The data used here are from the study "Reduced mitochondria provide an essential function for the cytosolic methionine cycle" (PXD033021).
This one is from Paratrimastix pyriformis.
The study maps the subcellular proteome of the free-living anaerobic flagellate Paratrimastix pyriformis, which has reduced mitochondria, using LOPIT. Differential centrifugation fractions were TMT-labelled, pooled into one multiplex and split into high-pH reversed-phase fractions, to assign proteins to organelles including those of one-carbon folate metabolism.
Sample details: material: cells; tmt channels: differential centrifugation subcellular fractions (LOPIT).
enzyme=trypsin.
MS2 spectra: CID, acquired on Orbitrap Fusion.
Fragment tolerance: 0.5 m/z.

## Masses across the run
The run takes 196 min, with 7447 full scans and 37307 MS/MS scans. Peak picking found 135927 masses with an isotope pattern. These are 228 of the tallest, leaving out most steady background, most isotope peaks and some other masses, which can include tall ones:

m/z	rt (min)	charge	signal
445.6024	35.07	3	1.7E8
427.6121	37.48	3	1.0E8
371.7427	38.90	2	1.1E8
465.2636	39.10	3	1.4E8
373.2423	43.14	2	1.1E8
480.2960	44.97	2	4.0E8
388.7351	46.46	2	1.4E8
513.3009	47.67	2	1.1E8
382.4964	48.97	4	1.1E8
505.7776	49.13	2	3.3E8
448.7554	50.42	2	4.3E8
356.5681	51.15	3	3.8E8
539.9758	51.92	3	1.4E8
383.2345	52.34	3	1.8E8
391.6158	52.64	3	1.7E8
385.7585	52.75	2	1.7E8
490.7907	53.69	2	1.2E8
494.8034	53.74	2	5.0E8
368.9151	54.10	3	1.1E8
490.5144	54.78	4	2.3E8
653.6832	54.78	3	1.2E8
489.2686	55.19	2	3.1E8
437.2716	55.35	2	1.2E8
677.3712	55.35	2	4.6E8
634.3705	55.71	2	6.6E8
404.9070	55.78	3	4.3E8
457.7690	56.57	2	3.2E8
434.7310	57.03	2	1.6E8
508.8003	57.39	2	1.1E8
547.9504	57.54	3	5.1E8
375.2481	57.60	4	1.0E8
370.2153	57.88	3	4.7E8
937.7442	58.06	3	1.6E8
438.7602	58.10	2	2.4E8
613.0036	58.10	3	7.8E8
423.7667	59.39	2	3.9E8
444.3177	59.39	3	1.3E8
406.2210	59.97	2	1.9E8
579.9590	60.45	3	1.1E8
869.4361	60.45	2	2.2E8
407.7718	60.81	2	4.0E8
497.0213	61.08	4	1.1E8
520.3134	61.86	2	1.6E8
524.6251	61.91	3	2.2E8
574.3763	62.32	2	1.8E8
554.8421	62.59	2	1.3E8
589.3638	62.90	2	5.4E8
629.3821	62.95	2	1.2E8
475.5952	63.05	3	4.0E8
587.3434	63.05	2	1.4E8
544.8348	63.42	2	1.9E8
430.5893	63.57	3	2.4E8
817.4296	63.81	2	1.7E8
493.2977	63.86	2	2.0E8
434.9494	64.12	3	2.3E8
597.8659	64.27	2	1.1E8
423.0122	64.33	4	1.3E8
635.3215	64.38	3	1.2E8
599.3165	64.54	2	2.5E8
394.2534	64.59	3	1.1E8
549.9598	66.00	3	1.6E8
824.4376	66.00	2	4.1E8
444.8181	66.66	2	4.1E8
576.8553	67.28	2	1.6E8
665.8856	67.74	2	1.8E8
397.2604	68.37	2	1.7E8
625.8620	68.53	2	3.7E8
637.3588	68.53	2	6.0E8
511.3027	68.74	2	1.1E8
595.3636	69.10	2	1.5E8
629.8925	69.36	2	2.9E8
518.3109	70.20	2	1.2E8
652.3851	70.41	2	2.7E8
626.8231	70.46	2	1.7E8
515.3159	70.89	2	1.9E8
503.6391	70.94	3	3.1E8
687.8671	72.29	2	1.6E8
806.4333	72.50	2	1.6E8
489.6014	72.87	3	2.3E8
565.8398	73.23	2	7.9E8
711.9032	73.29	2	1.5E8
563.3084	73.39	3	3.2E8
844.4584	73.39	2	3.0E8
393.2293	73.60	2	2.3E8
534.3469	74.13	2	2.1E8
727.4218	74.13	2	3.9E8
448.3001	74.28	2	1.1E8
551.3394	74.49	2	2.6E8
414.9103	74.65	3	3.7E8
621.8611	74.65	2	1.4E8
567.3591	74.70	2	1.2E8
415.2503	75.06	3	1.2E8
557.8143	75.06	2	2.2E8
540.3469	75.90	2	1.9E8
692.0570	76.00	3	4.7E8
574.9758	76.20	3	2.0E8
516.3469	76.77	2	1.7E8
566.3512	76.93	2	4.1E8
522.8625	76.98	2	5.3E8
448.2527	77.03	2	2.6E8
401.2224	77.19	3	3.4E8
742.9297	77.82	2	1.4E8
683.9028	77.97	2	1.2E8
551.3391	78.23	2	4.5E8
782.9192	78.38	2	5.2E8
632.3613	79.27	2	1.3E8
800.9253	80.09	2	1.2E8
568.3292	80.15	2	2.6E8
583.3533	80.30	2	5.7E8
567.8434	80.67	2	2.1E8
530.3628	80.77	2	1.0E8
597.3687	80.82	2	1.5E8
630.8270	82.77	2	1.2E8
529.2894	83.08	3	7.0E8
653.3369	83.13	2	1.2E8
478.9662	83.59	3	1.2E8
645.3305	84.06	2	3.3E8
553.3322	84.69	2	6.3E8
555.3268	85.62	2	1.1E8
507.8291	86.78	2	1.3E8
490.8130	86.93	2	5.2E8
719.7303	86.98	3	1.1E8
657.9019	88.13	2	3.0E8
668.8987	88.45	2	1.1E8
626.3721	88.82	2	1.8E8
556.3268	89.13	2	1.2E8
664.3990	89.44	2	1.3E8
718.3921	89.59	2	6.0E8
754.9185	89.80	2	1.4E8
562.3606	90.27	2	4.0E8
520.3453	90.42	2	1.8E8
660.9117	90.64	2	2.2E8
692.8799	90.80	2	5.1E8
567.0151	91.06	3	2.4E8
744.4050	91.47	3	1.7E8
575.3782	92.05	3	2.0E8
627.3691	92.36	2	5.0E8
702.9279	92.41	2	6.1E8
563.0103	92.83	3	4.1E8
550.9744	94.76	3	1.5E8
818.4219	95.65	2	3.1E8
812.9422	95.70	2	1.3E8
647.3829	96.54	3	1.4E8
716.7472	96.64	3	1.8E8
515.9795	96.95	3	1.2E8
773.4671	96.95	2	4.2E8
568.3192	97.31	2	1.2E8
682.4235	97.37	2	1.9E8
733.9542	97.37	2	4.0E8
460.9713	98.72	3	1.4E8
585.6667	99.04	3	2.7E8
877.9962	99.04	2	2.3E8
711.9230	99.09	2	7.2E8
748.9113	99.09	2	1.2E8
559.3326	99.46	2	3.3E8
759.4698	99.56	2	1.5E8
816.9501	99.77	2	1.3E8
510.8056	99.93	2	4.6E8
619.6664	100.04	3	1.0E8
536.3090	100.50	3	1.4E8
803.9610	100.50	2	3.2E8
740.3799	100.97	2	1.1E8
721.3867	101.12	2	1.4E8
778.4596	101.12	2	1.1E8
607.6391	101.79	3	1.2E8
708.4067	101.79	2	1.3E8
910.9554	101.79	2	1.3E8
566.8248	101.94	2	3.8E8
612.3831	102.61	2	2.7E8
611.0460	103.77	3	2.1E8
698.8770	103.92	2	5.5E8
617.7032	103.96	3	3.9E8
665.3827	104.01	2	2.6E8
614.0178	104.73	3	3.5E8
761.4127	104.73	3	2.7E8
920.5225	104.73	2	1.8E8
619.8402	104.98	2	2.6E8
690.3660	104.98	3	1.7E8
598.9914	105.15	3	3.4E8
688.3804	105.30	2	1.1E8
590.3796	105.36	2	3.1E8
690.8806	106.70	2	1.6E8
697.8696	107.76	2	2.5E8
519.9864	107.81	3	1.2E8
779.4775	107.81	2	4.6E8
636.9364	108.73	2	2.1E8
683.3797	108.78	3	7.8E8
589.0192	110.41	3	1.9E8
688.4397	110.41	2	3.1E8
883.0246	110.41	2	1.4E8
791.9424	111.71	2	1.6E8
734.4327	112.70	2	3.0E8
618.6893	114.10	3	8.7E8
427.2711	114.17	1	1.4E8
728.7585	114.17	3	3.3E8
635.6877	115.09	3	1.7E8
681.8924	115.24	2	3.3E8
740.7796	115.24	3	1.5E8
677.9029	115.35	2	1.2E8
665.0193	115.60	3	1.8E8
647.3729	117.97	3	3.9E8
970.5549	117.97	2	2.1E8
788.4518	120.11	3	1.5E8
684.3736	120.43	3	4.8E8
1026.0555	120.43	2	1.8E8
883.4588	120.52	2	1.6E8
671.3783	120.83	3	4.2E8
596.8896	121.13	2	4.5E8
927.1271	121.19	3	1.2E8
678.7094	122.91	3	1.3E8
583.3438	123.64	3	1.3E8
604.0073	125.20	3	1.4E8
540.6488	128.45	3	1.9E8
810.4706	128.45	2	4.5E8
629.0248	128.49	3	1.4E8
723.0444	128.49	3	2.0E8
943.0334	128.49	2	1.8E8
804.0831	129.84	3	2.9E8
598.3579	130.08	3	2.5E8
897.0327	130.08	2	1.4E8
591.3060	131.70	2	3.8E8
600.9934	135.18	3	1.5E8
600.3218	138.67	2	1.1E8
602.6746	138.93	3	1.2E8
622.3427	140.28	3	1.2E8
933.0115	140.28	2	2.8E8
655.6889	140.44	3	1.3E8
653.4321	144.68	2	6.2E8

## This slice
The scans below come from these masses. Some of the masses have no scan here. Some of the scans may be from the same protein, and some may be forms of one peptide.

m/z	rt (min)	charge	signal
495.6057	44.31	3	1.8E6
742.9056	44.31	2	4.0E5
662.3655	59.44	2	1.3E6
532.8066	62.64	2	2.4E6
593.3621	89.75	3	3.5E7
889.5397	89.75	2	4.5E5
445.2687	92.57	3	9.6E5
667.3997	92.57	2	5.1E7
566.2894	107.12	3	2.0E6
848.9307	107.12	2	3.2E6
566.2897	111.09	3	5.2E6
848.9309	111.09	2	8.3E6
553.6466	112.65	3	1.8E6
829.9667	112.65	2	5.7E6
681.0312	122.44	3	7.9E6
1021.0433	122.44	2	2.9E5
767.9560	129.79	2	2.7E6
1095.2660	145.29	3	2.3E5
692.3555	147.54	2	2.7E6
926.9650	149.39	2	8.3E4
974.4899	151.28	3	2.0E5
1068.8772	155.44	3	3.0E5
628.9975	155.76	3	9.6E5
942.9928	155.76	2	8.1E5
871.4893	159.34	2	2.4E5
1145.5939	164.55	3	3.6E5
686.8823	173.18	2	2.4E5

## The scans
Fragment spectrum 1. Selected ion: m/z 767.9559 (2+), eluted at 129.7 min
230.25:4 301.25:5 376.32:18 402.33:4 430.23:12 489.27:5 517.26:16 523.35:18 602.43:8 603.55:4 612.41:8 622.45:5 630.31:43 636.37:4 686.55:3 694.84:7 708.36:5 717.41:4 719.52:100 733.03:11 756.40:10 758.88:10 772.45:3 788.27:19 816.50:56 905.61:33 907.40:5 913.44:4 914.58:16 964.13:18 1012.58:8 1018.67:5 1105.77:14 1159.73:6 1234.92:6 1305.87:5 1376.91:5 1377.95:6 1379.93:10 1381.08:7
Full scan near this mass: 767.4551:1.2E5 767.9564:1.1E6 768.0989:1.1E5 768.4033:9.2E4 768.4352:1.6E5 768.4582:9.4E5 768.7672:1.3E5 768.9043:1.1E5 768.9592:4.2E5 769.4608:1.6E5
Identified fragments: {"y1 +K[TMT6plex]": 376.32, "y2 +F": 523.35, "y3 +V": 622.45, "y4 +P": 719.52, "y5 +W": 905.61, "y6 +L": 1018.67, "y7 +S": 1105.77, "b1 +[TMT6plex]-A": 301.25, "b2 +E": 430.23, "b3 +S": 517.26, "b4 +L": 630.31, "b5 +W": 816.50, "b6 +P": 913.44, "b7 +V": 1012.58, "b8 +F": 1159.73, "b4-18": 612.41, "a2": 402.33, "a3": 489.27, "a4": 602.43, "p-18(2+)": 758.88}
Proposed sequence: [TMT6plex]-AESLWPVFK[TMT6plex] 99%
From: G10 protein (PAPYR_7700, A0ABQ8UCG4)

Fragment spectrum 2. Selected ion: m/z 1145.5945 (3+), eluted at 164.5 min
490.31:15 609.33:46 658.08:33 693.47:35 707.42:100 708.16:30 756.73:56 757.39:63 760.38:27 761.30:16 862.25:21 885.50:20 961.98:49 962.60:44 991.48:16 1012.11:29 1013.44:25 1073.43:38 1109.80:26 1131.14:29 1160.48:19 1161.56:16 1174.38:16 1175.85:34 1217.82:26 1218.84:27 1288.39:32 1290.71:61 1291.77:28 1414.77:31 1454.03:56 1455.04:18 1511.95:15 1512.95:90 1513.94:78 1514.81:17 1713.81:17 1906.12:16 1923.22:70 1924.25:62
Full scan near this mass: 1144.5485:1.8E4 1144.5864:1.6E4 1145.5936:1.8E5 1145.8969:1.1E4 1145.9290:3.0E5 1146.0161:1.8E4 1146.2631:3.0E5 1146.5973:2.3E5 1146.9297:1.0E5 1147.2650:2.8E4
Identified fragments: {"y6": 760.38, "y10": 1175.85, "y11 +N[Deamidated]": 1290.71, "y12 +Y": 1454.03, "y16": 1923.22, "y16(2+)": 961.98, "y19(2+) +PVV": 1109.80, "b2 +[TMT6plex]-IF": 490.31, "b4 +HE": 756.73, "b5 +E": 885.50, "b8 +QFG": 1217.82, "b9(2+) +P": 658.08, "b10(2+) +V": 707.42, "b11 +V": 1512.95, "b11(2+)": 757.39, "b13(2+) +PI": 862.25, "b15(2+) +C[Carbamidomethyl]V": 991.48, "b16(2+) +Y": 1073.43, "b18(2+) +N[Deamidated]S": 1174.38, "y16-17": 1906.12, "y6 isotope": 761.30, "y11 isotope": 1291.77, "y12 isotope": 1455.04, "b11 isotope": 1513.94, "y16 isotope": 1924.25}
Proposed sequence: [TMT6plex]-IFHEEQFGPVVPIC[Carbamidomethyl]VYN[Deamidated]SVQTPLDFIR 75%; or [TMT6plex]-IFHEEQFGPVVPIC[Carbamidomethyl]VYNSVQ[Deamidated]TPLDFIR 20%
The fragments leave the site open.
From: Succinate-semialdehyde dehydrogenase, mitochondrial (PAPYR_1330, A0ABQ8UZC9)

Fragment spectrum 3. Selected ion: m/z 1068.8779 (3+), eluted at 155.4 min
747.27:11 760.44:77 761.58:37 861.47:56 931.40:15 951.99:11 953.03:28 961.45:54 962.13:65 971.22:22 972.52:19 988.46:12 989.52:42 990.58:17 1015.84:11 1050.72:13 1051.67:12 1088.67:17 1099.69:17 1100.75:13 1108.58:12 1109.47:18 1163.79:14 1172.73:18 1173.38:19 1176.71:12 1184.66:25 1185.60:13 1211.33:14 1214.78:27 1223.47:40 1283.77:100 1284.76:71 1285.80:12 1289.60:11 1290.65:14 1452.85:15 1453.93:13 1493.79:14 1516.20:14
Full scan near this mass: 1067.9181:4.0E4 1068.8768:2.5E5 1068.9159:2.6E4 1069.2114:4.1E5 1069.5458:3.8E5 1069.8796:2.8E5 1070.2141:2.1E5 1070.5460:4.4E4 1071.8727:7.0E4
Identified fragments: {"y6": 760.44, "y7 +T": 861.47, "y8 +Q": 989.52, "y9 +V": 1088.67, "y11 +NS": 1289.60, "y12 +Y": 1452.85, "y16(2+)": 961.45, "y19(2+) +PVV": 1109.47, "y21(2+) +FG": 1211.33, "b7": 931.40, "b8 +G": 988.46, "b10 +PV": 1184.66, "b11 +V": 1283.77, "b13 +PI": 1493.79, "b13(2+)": 747.27, "b17(2+)": 1015.84, "b19(2+) +SV": 1108.58, "b20(2+) +Q": 1172.73, "b21(2+) +T": 1223.47, "b26(2+)": 1516.20, "y8-17": 972.52, "b19-18(2+)": 1099.69, "b20-18(2+)": 1163.79, "y6 isotope": 761.58, "y8 isotope": 990.58, "b10 isotope": 1185.60, "b11 isotope": 1284.76, "y12 isotope": 1453.93}
Proposed sequence: IFHEEQFGPVVPIC[Carbamidomethyl]VYNSVQTPLDFIR 99%
From: Succinate-semialdehyde dehydrogenase, mitochondrial (PAPYR_1330, A0ABQ8UZC9)

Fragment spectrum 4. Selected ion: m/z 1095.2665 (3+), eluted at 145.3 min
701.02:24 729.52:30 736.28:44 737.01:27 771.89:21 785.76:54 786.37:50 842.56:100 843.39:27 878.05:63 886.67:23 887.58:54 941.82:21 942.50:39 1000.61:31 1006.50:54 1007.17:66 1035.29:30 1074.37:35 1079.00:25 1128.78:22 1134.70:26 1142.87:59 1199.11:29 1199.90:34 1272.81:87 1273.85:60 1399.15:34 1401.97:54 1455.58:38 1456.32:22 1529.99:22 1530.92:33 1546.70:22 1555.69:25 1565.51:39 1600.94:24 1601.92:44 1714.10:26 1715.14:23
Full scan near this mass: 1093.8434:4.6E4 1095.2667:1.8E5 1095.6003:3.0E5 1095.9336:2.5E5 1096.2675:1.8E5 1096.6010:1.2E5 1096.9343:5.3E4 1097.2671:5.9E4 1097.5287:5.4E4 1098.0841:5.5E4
Identified fragments: {"y6": 729.52, "y8 +SA": 887.58, "y9 +L": 1000.61, "y10 +Q": 1128.78, "y12 +GS": 1272.81, "y13 +E": 1401.97, "y14 +Q": 1529.99, "y15 +A": 1600.94, "y16 +L": 1714.10, "b11(2+)": 701.02, "b14(2+) +AVL": 842.56, "b15(2+) +A": 878.05, "b17(2+) +QE": 1006.50, "b18(2+) +G": 1035.29, "b19(2+) +S": 1079.00, "b20(2+) +Q": 1142.87, "b21(2+) +L": 1199.11, "b25(2+)": 1399.15, "b26(2+) +L": 1455.58, "b28(2+) +SL": 1555.69, "y18(2+) or b16(2+)": 942.50, "b28-18(2+) or b28-17(2+)": 1546.70, "y12 isotope": 1273.85, "y16 isotope": 1715.14}
Proposed sequence: [TMT6plex]-AC[Carbamidomethyl]GVSRPVIAC[Carbamidomethyl]AVLAQEGSQLSAQILSLR 99%
From: 13 kDa ribonucleoprotein-associated protein (PAPYR_1840, A0ABQ8USA7)

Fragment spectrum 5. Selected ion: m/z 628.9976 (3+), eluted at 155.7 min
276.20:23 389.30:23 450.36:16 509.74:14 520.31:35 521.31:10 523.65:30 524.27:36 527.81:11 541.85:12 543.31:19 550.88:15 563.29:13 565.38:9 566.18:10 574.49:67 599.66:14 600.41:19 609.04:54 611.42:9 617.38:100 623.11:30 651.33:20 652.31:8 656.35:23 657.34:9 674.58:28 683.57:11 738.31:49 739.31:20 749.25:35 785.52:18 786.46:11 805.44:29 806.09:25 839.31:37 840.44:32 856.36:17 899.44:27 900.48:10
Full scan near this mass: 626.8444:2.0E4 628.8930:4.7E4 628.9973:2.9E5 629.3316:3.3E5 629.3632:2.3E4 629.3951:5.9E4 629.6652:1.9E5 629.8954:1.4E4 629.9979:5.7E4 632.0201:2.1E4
Identified fragments: {"y2 +TR": 276.20, "y3 +I": 389.30, "y4 +M": 520.31, "y5 +M": 651.33, "y6 +S": 738.31, "y7 +T": 839.31, "y9(2+) +NF": 550.88, "b3 +[TMT6plex]-IEA": 543.31, "b4 +I": 656.35, "b5 +E": 785.52, "b6 +N": 899.44, "b7(2+) +F": 524.27, "b8(2+) +T": 574.49, "b10(2+) +SM": 683.57, "b11(2+) +M": 749.25, "b12(2+) +I": 805.44, "y9-18(2+)": 541.85, "b8-18(2+)": 565.38, "b9-18(2+)": 609.04, "b10-18(2+)": 674.58, "p-18(3+)": 623.11, "y4 isotope": 521.31, "y5 isotope": 652.31, "b4 isotope": 657.34, "y6 isotope": 739.31, "b5 isotope": 786.46, "b6 isotope": 900.48}
Proposed sequence: [TMT6plex]-IEAIENFTSMMITR 99%
From: Succinate-semialdehyde dehydrogenase, mitochondrial (PAPYR_1330, A0ABQ8UZC9)

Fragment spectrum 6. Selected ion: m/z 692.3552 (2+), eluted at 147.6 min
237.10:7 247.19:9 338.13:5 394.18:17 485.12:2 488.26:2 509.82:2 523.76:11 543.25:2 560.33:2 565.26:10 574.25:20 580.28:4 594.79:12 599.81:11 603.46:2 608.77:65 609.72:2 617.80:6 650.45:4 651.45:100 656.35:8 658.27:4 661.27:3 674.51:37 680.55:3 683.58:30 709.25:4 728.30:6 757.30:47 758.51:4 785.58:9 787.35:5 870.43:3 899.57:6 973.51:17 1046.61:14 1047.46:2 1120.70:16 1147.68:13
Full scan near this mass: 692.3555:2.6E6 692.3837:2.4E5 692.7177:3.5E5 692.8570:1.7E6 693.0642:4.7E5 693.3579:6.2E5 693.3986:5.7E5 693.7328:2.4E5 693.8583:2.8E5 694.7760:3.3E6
Relative to scan 5, this peptide measures about 501.28 Da lighter. The peaks in common include that scan's b3, b4, b5 and b6. Moved by the same mass: scan 5's y6 to 237.10 (y2 here), y7 to 338.13 (y3 here).
Identified fragments: {"y2 +SM": 237.10, "y3 +T": 338.13, "y4 +F": 485.12, "y6 +EN": 728.30, "b3 +[TMT6plex]-IEA": 543.25, "b4 +I": 656.35, "b5 +E": 785.58, "b6 +N": 899.57, "b7 +F": 1046.61, "b8 +T": 1147.68, "p-18(2+)": 683.58, "b7 isotope": 1047.46}
Proposed sequence: [TMT6plex]-IEAIENFTSM 90%
From: Succinate-semialdehyde dehydrogenase, mitochondrial (PAPYR_1330, A0ABQ8UZC9)

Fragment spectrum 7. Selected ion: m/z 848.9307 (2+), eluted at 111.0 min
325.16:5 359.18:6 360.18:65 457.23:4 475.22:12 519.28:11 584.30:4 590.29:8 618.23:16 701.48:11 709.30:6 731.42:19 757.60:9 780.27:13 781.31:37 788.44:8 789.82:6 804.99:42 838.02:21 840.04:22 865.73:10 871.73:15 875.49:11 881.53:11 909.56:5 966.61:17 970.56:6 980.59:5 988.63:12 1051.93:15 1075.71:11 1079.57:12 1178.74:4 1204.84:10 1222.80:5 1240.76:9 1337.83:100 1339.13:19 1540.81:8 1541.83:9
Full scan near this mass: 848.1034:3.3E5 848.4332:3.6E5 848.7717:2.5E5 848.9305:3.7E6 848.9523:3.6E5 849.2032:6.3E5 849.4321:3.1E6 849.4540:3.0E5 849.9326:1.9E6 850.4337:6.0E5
Identified fragments: {"y3 +GQR": 360.18, "y4 +N[Deamidated]": 475.22, "y6 +SF": 709.30, "y8 +SL": 909.56, "y9 +G": 966.61, "y10 +L": 1079.57, "y11 +V": 1178.74, "b1 +[TMT6plex]-E": 359.18, "b2 +C[Carbamidomethyl]": 519.28, "b3 +V": 618.23, "b4 +L": 731.42, "b5 +G": 788.44, "b6 +S": 875.49, "b7 +L": 988.63, "b8 +S": 1075.71, "b9 +F": 1222.80, "b10 +N[Deamidated]": 1337.83, "y4-18": 457.23, "b7-18": 970.56, "b9-18": 1204.84, "a3": 590.29, "p-18(2+)": 840.04}
Proposed sequence: [TMT6plex]-EC[Carbamidomethyl]VLGSLSFN[Deamidated]GQR 99%
From: Succinate-semialdehyde dehydrogenase, mitochondrial (PAPYR_1330, A0ABQ8UZC9)

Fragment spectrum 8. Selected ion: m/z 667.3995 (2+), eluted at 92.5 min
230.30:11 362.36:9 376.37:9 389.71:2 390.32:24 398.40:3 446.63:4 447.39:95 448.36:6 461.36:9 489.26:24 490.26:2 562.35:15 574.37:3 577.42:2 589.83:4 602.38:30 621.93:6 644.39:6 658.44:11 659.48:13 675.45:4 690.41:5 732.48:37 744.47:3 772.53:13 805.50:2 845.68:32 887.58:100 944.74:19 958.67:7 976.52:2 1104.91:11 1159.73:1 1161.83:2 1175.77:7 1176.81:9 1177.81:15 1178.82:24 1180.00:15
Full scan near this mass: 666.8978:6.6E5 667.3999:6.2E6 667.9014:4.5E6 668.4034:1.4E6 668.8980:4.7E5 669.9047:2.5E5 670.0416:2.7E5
Identified fragments: {"y1 +K[TMT6plex]": 376.37, "y2 +A": 447.39, "y3 +D": 562.35, "y4 +L": 675.45, "y5 +G": 732.48, "y6 +L": 845.68, "y7 +V": 944.74, "b1 +[TMT6plex]-C[Carbamidomethyl]": 390.32, "b2 +V": 489.26, "b3 +L": 602.38, "b4 +G": 659.48, "b5 +L": 772.53, "b6 +D": 887.58, "b7 +A": 958.67, "a1": 362.36, "a2": 461.36, "a3": 574.37, "a5": 744.47, "y2 isotope": 448.36, "b2 isotope": 490.26}
Proposed sequence: [TMT6plex]-C[Carbamidomethyl]VLGLDAK[TMT6plex] 99%
From: Succinate-semialdehyde dehydrogenase, mitochondrial (PAPYR_1330, A0ABQ8UZC9)

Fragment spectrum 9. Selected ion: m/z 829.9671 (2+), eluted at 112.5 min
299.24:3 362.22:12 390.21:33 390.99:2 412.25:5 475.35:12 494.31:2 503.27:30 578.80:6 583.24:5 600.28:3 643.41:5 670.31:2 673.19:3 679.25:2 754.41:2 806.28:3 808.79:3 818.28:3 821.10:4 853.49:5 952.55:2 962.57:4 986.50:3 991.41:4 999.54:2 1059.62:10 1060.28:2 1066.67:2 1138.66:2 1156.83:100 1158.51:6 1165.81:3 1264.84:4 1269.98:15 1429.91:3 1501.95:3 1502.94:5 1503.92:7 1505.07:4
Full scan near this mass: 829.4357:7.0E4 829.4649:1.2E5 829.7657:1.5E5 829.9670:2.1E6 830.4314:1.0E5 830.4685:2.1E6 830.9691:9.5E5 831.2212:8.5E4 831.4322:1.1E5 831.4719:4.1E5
Identified fragments: {"y4": 494.31, "y9": 962.57, "y10 +P": 1059.62, "y11 +P": 1156.83, "y11(2+)": 578.80, "y12 +L": 1269.98, "b1 +[TMT6plex]-C[Carbamidomethyl]": 390.21, "b2 +L": 503.27, "b3 +P": 600.28, "b5 +PG": 754.41, "b6 +V": 853.49, "b7 +V": 952.55, "b8 +N": 1066.67, "b9 +V": 1165.81, "b10 +V": 1264.84, "y11-18": 1138.66, "b4-18": 679.25, "a1": 362.22, "a2": 475.35, "p-18(2+)": 821.10}
Proposed sequence: [TMT6plex]-C[Carbamidomethyl]LPPGVVNVVYGR 99%
From: Succinate-semialdehyde dehydrogenase, mitochondrial (PAPYR_1330, A0ABQ8UZC9)

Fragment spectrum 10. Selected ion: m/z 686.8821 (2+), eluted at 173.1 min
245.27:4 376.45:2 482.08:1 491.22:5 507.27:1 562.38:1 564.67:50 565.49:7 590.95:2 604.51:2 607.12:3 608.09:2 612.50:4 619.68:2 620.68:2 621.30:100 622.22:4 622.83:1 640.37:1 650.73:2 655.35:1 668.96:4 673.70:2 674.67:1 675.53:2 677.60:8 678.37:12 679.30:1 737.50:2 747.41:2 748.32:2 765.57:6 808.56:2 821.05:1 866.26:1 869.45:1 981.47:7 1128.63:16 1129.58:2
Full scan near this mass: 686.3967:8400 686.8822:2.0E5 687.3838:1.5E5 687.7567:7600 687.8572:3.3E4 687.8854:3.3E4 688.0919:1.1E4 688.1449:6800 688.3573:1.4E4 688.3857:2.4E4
Identified fragments: {"y2 +LL": 245.27, "b4": 678.37, "b5 +S": 765.57, "b7 +TD": 981.47, "b8 +F": 1128.63, "y6-18": 677.60, "b5-18": 747.41, "a5": 737.50, "b4 isotope": 679.30, "b8 isotope": 1129.58}
Proposed sequence: [TMT6plex]-STFLSTDFLL 99%
From: Succinate-semialdehyde dehydrogenase, mitochondrial (PAPYR_1330, A0ABQ8UZC9)

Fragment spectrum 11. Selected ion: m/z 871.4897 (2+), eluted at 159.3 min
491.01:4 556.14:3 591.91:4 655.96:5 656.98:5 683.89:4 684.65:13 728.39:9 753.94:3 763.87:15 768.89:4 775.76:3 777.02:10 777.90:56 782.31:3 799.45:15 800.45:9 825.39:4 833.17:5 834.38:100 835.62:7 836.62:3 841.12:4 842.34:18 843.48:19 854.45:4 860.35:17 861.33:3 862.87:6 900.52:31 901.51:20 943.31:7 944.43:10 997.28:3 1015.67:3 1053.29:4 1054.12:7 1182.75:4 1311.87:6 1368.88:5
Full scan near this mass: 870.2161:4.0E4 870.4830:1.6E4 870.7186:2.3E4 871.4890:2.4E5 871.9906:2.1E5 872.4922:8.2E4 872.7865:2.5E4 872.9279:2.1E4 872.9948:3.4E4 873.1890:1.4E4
Identified fragments: {"y8": 842.34, "y9 +T": 943.31, "b6": 728.39, "b7 +A": 799.45, "b8 +T": 900.52, "b7 isotope": 800.45, "b8 isotope": 901.51}
Proposed sequence: [TMT6plex]-ALAATAATPALEGWLG 90%
From: Leucine-rich repeat-containing protein 16 (PAPYR_6474, A0ABQ8UF81)

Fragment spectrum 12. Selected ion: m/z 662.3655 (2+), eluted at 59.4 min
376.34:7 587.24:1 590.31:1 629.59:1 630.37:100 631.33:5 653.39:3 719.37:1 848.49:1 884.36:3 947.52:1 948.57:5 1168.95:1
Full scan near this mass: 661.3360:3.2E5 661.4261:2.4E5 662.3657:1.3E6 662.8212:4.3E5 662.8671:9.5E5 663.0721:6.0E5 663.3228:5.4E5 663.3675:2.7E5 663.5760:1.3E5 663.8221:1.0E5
Identified fragments: {"y1 +K[TMT6plex]": 376.34, "y3 +VD": 590.31, "b6": 948.57, "b3-18": 587.24, "p-18(2+)": 653.39}
Proposed sequence: [TMT6plex]-M[Oxidation]VEEVDK[TMT6plex] 90%
From: Succinate-semialdehyde dehydrogenase, mitochondrial (PAPYR_1330, A0ABQ8UZC9)

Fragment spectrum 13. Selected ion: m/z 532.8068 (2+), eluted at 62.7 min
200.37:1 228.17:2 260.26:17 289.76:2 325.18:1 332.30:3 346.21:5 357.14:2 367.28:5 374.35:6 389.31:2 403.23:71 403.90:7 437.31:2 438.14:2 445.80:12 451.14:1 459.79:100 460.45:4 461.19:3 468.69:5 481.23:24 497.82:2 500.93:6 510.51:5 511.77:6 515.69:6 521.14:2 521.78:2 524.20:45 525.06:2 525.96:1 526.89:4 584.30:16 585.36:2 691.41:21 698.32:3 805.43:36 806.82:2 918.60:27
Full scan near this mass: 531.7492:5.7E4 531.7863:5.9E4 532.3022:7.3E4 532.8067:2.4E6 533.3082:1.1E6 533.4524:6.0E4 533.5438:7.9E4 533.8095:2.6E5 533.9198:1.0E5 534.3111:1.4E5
Identified fragments: {"y2 +IQ": 260.26, "y3 +N": 374.35, "y5 +PL": 584.30, "y6 +N": 698.32, "b1 +[TMT6plex]-H": 367.28, "b2 +N": 481.23, "b4 +PL": 691.41, "b5 +N": 805.43, "b5(2+)": 403.23, "b6 +I": 918.60, "b6(2+)": 459.79, "p-18(2+)": 524.20, "y5 isotope": 585.36}
Proposed sequence: [TMT6plex]-HNPLNIQ 98%
From: Succinate-semialdehyde dehydrogenase, mitochondrial (PAPYR_1330, A0ABQ8UZC9)

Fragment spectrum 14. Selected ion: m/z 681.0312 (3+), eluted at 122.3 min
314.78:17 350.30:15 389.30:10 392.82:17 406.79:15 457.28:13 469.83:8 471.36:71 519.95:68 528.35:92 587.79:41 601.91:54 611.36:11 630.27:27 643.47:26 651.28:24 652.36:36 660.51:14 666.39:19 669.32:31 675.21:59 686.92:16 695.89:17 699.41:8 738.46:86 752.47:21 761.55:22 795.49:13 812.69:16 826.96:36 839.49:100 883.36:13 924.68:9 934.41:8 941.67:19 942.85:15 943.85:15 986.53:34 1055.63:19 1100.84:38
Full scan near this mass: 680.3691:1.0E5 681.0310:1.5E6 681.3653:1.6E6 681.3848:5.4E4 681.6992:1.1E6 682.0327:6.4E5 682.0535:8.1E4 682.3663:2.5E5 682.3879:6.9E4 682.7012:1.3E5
Relative to scan 5, the neutral mass is about 156.10 Da heavier. Shared peaks include that scan's y3, y5, y6 and y7. Shifted by that mass, divided by the ion's charge: scan 5's b3 to 699.41 (b4 here), b4 to 812.69 (b5 here), b5 to 941.67 (b6 here), b6 to 1055.63 (b7 here), b7(2+) to 601.91 (b8(2+) here).
Identified fragments: {"y3 +ITR": 389.30, "y5 +MM": 651.28, "y6 +S": 738.46, "y7 +T": 839.49, "y8 +F": 986.53, "b3(2+) +[TMT6plex]-RIE": 314.78, "b4 +A": 699.41, "b4(2+)": 350.30, "b5 +I": 812.69, "b5(2+)": 406.79, "b6 +E": 941.67, "b7 +N": 1055.63, "b7(2+)": 528.35, "b8(2+) +F": 601.91, "b9(2+) +T": 652.36, "b10(2+) +S": 695.89, "b11(2+) +M": 761.55, "b12(2+) +M": 826.96, "b14(2+) +IT": 934.41, "b3-17": 611.36, "b5-17": 795.49, "b6-17": 924.68, "b9-18(2+)": 643.47, "b10-18(2+)": 686.92, "b11-18(2+)": 752.47, "a2 or b6(2+)": 471.36, "p-18(3+)": 675.21}
Proposed sequence: [TMT6plex]-RIEAIENFTSMMITR 99%
From: Succinate-semialdehyde dehydrogenase, mitochondrial (PAPYR_1330, A0ABQ8UZC9)

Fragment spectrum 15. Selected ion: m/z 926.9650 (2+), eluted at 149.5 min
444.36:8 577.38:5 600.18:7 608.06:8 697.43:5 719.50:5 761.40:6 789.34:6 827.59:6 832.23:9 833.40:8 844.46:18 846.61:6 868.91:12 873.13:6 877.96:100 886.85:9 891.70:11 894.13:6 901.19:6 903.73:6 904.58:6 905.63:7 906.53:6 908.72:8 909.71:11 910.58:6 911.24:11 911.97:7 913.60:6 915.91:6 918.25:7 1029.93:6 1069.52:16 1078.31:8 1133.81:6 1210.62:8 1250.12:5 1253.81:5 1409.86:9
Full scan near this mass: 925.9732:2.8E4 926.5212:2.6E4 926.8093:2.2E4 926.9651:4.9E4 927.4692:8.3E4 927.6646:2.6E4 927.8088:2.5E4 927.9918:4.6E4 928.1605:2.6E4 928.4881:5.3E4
Identified fragments: no assignments
Proposed sequence: unknown

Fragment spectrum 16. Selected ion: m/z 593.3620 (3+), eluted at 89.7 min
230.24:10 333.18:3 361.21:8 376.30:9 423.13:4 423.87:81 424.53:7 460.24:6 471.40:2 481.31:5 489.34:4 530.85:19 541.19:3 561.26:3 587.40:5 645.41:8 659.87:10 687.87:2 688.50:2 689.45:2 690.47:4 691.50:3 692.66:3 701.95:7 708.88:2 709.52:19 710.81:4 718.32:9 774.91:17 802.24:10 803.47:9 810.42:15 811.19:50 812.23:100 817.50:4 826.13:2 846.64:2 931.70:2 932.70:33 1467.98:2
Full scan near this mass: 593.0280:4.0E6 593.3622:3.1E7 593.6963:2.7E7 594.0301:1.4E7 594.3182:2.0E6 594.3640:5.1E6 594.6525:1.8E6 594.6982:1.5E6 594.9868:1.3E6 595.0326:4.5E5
Identified fragments: {"y1 +K[TMT6plex]": 376.30, "y2 +L": 489.34, "y3 +K[TMT6plex]": 846.64, "y3(2+)": 423.87, "y4(2+) +D": 481.31, "y5(2+) +V": 530.85, "y7(2+) +EE": 659.87, "y8(2+) +V": 709.52, "b1 +[TMT6plex]-M": 361.21, "b2 +V": 460.24, "b4 +EE": 718.32, "b5 +V": 817.50, "b7(2+) +DK[TMT6plex]": 645.41, "b8(2+) +L": 701.95, "a1": 333.18, "a3": 561.26}
Proposed sequence: [TMT6plex]-MVEEVDK[TMT6plex]LK[TMT6plex] 99%
From: Succinate-semialdehyde dehydrogenase, mitochondrial (PAPYR_1330, A0ABQ8UZC9)

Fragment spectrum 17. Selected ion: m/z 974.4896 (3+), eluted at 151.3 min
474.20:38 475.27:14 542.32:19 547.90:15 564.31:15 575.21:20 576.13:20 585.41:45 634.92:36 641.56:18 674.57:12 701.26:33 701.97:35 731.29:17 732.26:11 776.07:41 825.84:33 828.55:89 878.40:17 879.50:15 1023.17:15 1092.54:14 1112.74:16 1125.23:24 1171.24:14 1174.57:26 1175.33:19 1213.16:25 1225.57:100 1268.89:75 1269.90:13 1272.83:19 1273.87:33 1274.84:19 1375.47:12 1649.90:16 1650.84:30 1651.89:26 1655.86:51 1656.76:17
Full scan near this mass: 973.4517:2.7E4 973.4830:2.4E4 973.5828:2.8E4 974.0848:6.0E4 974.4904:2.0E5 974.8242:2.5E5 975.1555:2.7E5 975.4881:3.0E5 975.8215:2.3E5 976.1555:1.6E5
Identified fragments: {"y4": 474.20, "y5 +T": 575.21, "y7 +GV": 731.29, "y8 +F": 878.40, "b13(2+)": 776.07, "b14(2+) +V": 825.84, "b21(2+)": 1174.57, "y12 or b23(2+)": 1272.83, "y4 isotope": 475.27}
Proposed sequence: [TMT6plex]-AEQGGGQC[Carbamidomethyl]TETAMVPAILFGVTPAMR 90%
From: Succinate-semialdehyde dehydrogenase, mitochondrial (PAPYR_1330, A0ABQ8UZC9)

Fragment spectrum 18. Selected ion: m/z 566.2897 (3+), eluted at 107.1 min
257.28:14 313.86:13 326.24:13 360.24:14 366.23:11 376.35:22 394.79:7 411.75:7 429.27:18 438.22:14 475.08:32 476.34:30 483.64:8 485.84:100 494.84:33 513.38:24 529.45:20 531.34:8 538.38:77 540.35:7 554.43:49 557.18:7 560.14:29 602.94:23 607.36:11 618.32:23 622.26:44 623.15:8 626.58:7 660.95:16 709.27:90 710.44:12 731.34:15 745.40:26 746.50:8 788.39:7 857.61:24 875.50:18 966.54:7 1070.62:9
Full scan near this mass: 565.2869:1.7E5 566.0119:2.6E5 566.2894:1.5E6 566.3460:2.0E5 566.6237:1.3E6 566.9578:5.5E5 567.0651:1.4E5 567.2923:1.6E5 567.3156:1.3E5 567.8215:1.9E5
Same neutral mass as scan 7, in a different charge state, but 4 min earlier. Recurring here: scan 7's b3, b4, b5, b6, y3, y4, y6 and y9.
Identified fragments: {"y3 +GQR": 360.24, "y4 +N[Deamidated]": 475.08, "y5 +F": 622.26, "y6 +S": 709.27, "y7(2+) +L": 411.75, "y9 +GS": 966.54, "y9(2+)": 483.64, "y10(2+) +L": 540.35, "b3 +[TMT6plex]-EC[Carbamidomethyl]V": 618.32, "b4 +L": 731.34, "b4(2+)": 366.23, "b5 +G": 788.39, "b5(2+)": 394.79, "b6 +S": 875.50, "b6(2+)": 438.22, "b7(2+) +L": 494.84, "b8(2+) +S": 538.38, "y10-18(2+)": 531.34, "b6-18(2+)": 429.27, "b7-18(2+)": 485.84, "b8-18(2+)": 529.45, "b9-18(2+)": 602.94, "y5 isotope": 623.15, "y6 isotope": 710.44}
Proposed sequence: [TMT6plex]-EC[Carbamidomethyl]VLGSLSFN[Deamidated]GQR 95%
From: Succinate-semialdehyde dehydrogenase, mitochondrial (PAPYR_1330, A0ABQ8UZC9)

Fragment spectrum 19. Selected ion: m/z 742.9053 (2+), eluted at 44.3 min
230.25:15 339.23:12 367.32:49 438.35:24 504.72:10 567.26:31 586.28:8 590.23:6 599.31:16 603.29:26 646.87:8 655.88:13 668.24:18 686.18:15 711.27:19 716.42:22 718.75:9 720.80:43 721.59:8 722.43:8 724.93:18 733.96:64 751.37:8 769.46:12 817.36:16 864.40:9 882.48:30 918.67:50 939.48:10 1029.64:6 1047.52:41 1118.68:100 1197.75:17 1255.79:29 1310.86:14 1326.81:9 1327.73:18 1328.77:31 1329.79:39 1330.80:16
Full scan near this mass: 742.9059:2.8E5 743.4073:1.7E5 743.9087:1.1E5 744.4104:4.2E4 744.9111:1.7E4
Identified fragments: {"y6": 603.29, "y7 +L": 716.42, "y8 +T": 817.36, "y9 +T": 918.67, "y10 +E": 1047.52, "y11 +A": 1118.68, "b1 +[TMT6plex]-H": 367.32, "b2 +A": 438.35, "b3 +E": 567.26, "b4 +T": 668.24, "b5 +T": 769.46, "b6 +L": 882.48, "b7 +G": 939.48, "b10 +SGN": 1197.75, "b10(2+)": 599.31, "b11 +L": 1310.86, "b11(2+)": 655.88, "y6-17": 586.28, "y10-18": 1029.64, "b5-18": 751.37, "b6-18": 864.40, "b10-18(2+)": 590.23, "a1": 339.23, "p-18(2+)": 733.96}
Proposed sequence: [TMT6plex]-HAETTLGSGNLR 99%
From: Maintenance of ploidy protein mob1 (PAPYR_6537, A0ABQ8UF37)

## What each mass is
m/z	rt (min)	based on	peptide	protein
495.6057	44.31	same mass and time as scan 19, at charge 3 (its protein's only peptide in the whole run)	[TMT6plex]-HAETTLGSGNLR	Maintenance of ploidy protein mob1 (A0ABQ8UF37) (rests on one peptide)
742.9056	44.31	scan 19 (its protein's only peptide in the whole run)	[TMT6plex]-HAETTLGSGNLR	Maintenance of ploidy protein mob1 (A0ABQ8UF37) (rests on one peptide)
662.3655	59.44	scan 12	[TMT6plex]-M[Oxidation]VEEVDK[TMT6plex]	Succinate-semialdehyde dehydrogenase, mitochondrial (A0ABQ8UZC9)
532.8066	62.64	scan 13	[TMT6plex]-HNPLNIQ	Succinate-semialdehyde dehydrogenase, mitochondrial (A0ABQ8UZC9)
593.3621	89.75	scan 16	[TMT6plex]-MVEEVDK[TMT6plex]LK[TMT6plex]	Succinate-semialdehyde dehydrogenase, mitochondrial (A0ABQ8UZC9)
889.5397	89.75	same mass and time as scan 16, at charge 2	[TMT6plex]-MVEEVDK[TMT6plex]LK[TMT6plex]	Succinate-semialdehyde dehydrogenase, mitochondrial (A0ABQ8UZC9)
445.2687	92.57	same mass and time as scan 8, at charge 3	[TMT6plex]-C[Carbamidomethyl]VLGLDAK[TMT6plex]	Succinate-semialdehyde dehydrogenase, mitochondrial (A0ABQ8UZC9)
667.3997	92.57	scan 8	[TMT6plex]-C[Carbamidomethyl]VLGLDAK[TMT6plex]	Succinate-semialdehyde dehydrogenase, mitochondrial (A0ABQ8UZC9)
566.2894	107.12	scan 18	[TMT6plex]-EC[Carbamidomethyl]VLGSLSFN[Deamidated]GQR	Succinate-semialdehyde dehydrogenase, mitochondrial (A0ABQ8UZC9)
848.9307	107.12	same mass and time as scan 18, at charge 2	[TMT6plex]-EC[Carbamidomethyl]VLGSLSFN[Deamidated]GQR	Succinate-semialdehyde dehydrogenase, mitochondrial (A0ABQ8UZC9)
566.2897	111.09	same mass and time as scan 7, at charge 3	[TMT6plex]-EC[Carbamidomethyl]VLGSLSFN[Deamidated]GQR	Succinate-semialdehyde dehydrogenase, mitochondrial (A0ABQ8UZC9)
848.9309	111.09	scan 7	[TMT6plex]-EC[Carbamidomethyl]VLGSLSFN[Deamidated]GQR	Succinate-semialdehyde dehydrogenase, mitochondrial (A0ABQ8UZC9)
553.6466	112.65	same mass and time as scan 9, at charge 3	[TMT6plex]-C[Carbamidomethyl]LPPGVVNVVYGR	Succinate-semialdehyde dehydrogenase, mitochondrial (A0ABQ8UZC9)
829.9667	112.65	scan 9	[TMT6plex]-C[Carbamidomethyl]LPPGVVNVVYGR	Succinate-semialdehyde dehydrogenase, mitochondrial (A0ABQ8UZC9)
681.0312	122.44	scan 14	[TMT6plex]-RIEAIENFTSMMITR	Succinate-semialdehyde dehydrogenase, mitochondrial (A0ABQ8UZC9)
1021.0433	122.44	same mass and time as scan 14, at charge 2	[TMT6plex]-RIEAIENFTSMMITR	Succinate-semialdehyde dehydrogenase, mitochondrial (A0ABQ8UZC9)
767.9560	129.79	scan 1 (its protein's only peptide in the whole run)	[TMT6plex]-AESLWPVFK[TMT6plex]	G10 protein (A0ABQ8UCG4) (rests on one peptide)
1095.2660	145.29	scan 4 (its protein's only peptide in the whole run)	[TMT6plex]-AC[Carbamidomethyl]GVSRPVIAC[Carbamidomethyl]AVLAQEGSQLSAQILSLR	13 kDa ribonucleoprotein-associated protein (A0ABQ8USA7) (rests on one peptide)
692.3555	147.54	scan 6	[TMT6plex]-IEAIENFTSM	Succinate-semialdehyde dehydrogenase, mitochondrial (A0ABQ8UZC9)
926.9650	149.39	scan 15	not assigned	-
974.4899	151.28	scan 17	[TMT6plex]-AEQGGGQC[Carbamidomethyl]TETAMVPAILFGVTPAMR	Succinate-semialdehyde dehydrogenase, mitochondrial (A0ABQ8UZC9)
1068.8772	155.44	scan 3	IFHEEQFGPVVPIC[Carbamidomethyl]VYNSVQTPLDFIR	Succinate-semialdehyde dehydrogenase, mitochondrial (A0ABQ8UZC9)
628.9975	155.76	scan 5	[TMT6plex]-IEAIENFTSMMITR	Succinate-semialdehyde dehydrogenase, mitochondrial (A0ABQ8UZC9)
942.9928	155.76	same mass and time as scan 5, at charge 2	[TMT6plex]-IEAIENFTSMMITR	Succinate-semialdehyde dehydrogenase, mitochondrial (A0ABQ8UZC9)
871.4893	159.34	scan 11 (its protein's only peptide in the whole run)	[TMT6plex]-ALAATAATPALEGWLG	Leucine-rich repeat-containing protein 16 (A0ABQ8UF81) (rests on one peptide)
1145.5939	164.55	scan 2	[TMT6plex]-IFHEEQFGPVVPIC[Carbamidomethyl]VYN[Deamidated]SVQTPLDFIR (site uncertain)	Succinate-semialdehyde dehydrogenase, mitochondrial (A0ABQ8UZC9)
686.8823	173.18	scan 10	[TMT6plex]-STFLSTDFLL	Succinate-semialdehyde dehydrogenase, mitochondrial (A0ABQ8UZC9)

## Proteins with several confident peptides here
- Scans 2, 3, 5, 6, 7, 8, 9, 10, 12, 13, 14, 16, 17 and 18: 12 peptides of Succinate-semialdehyde dehydrogenase, mitochondrial (PAPYR_1330, A0ABQ8UZC9). These scans cover residues 129-143, 257-269, 308-315, 332-344, 365-373, 413-465, 542-548 and 559-568 of its 568 residues.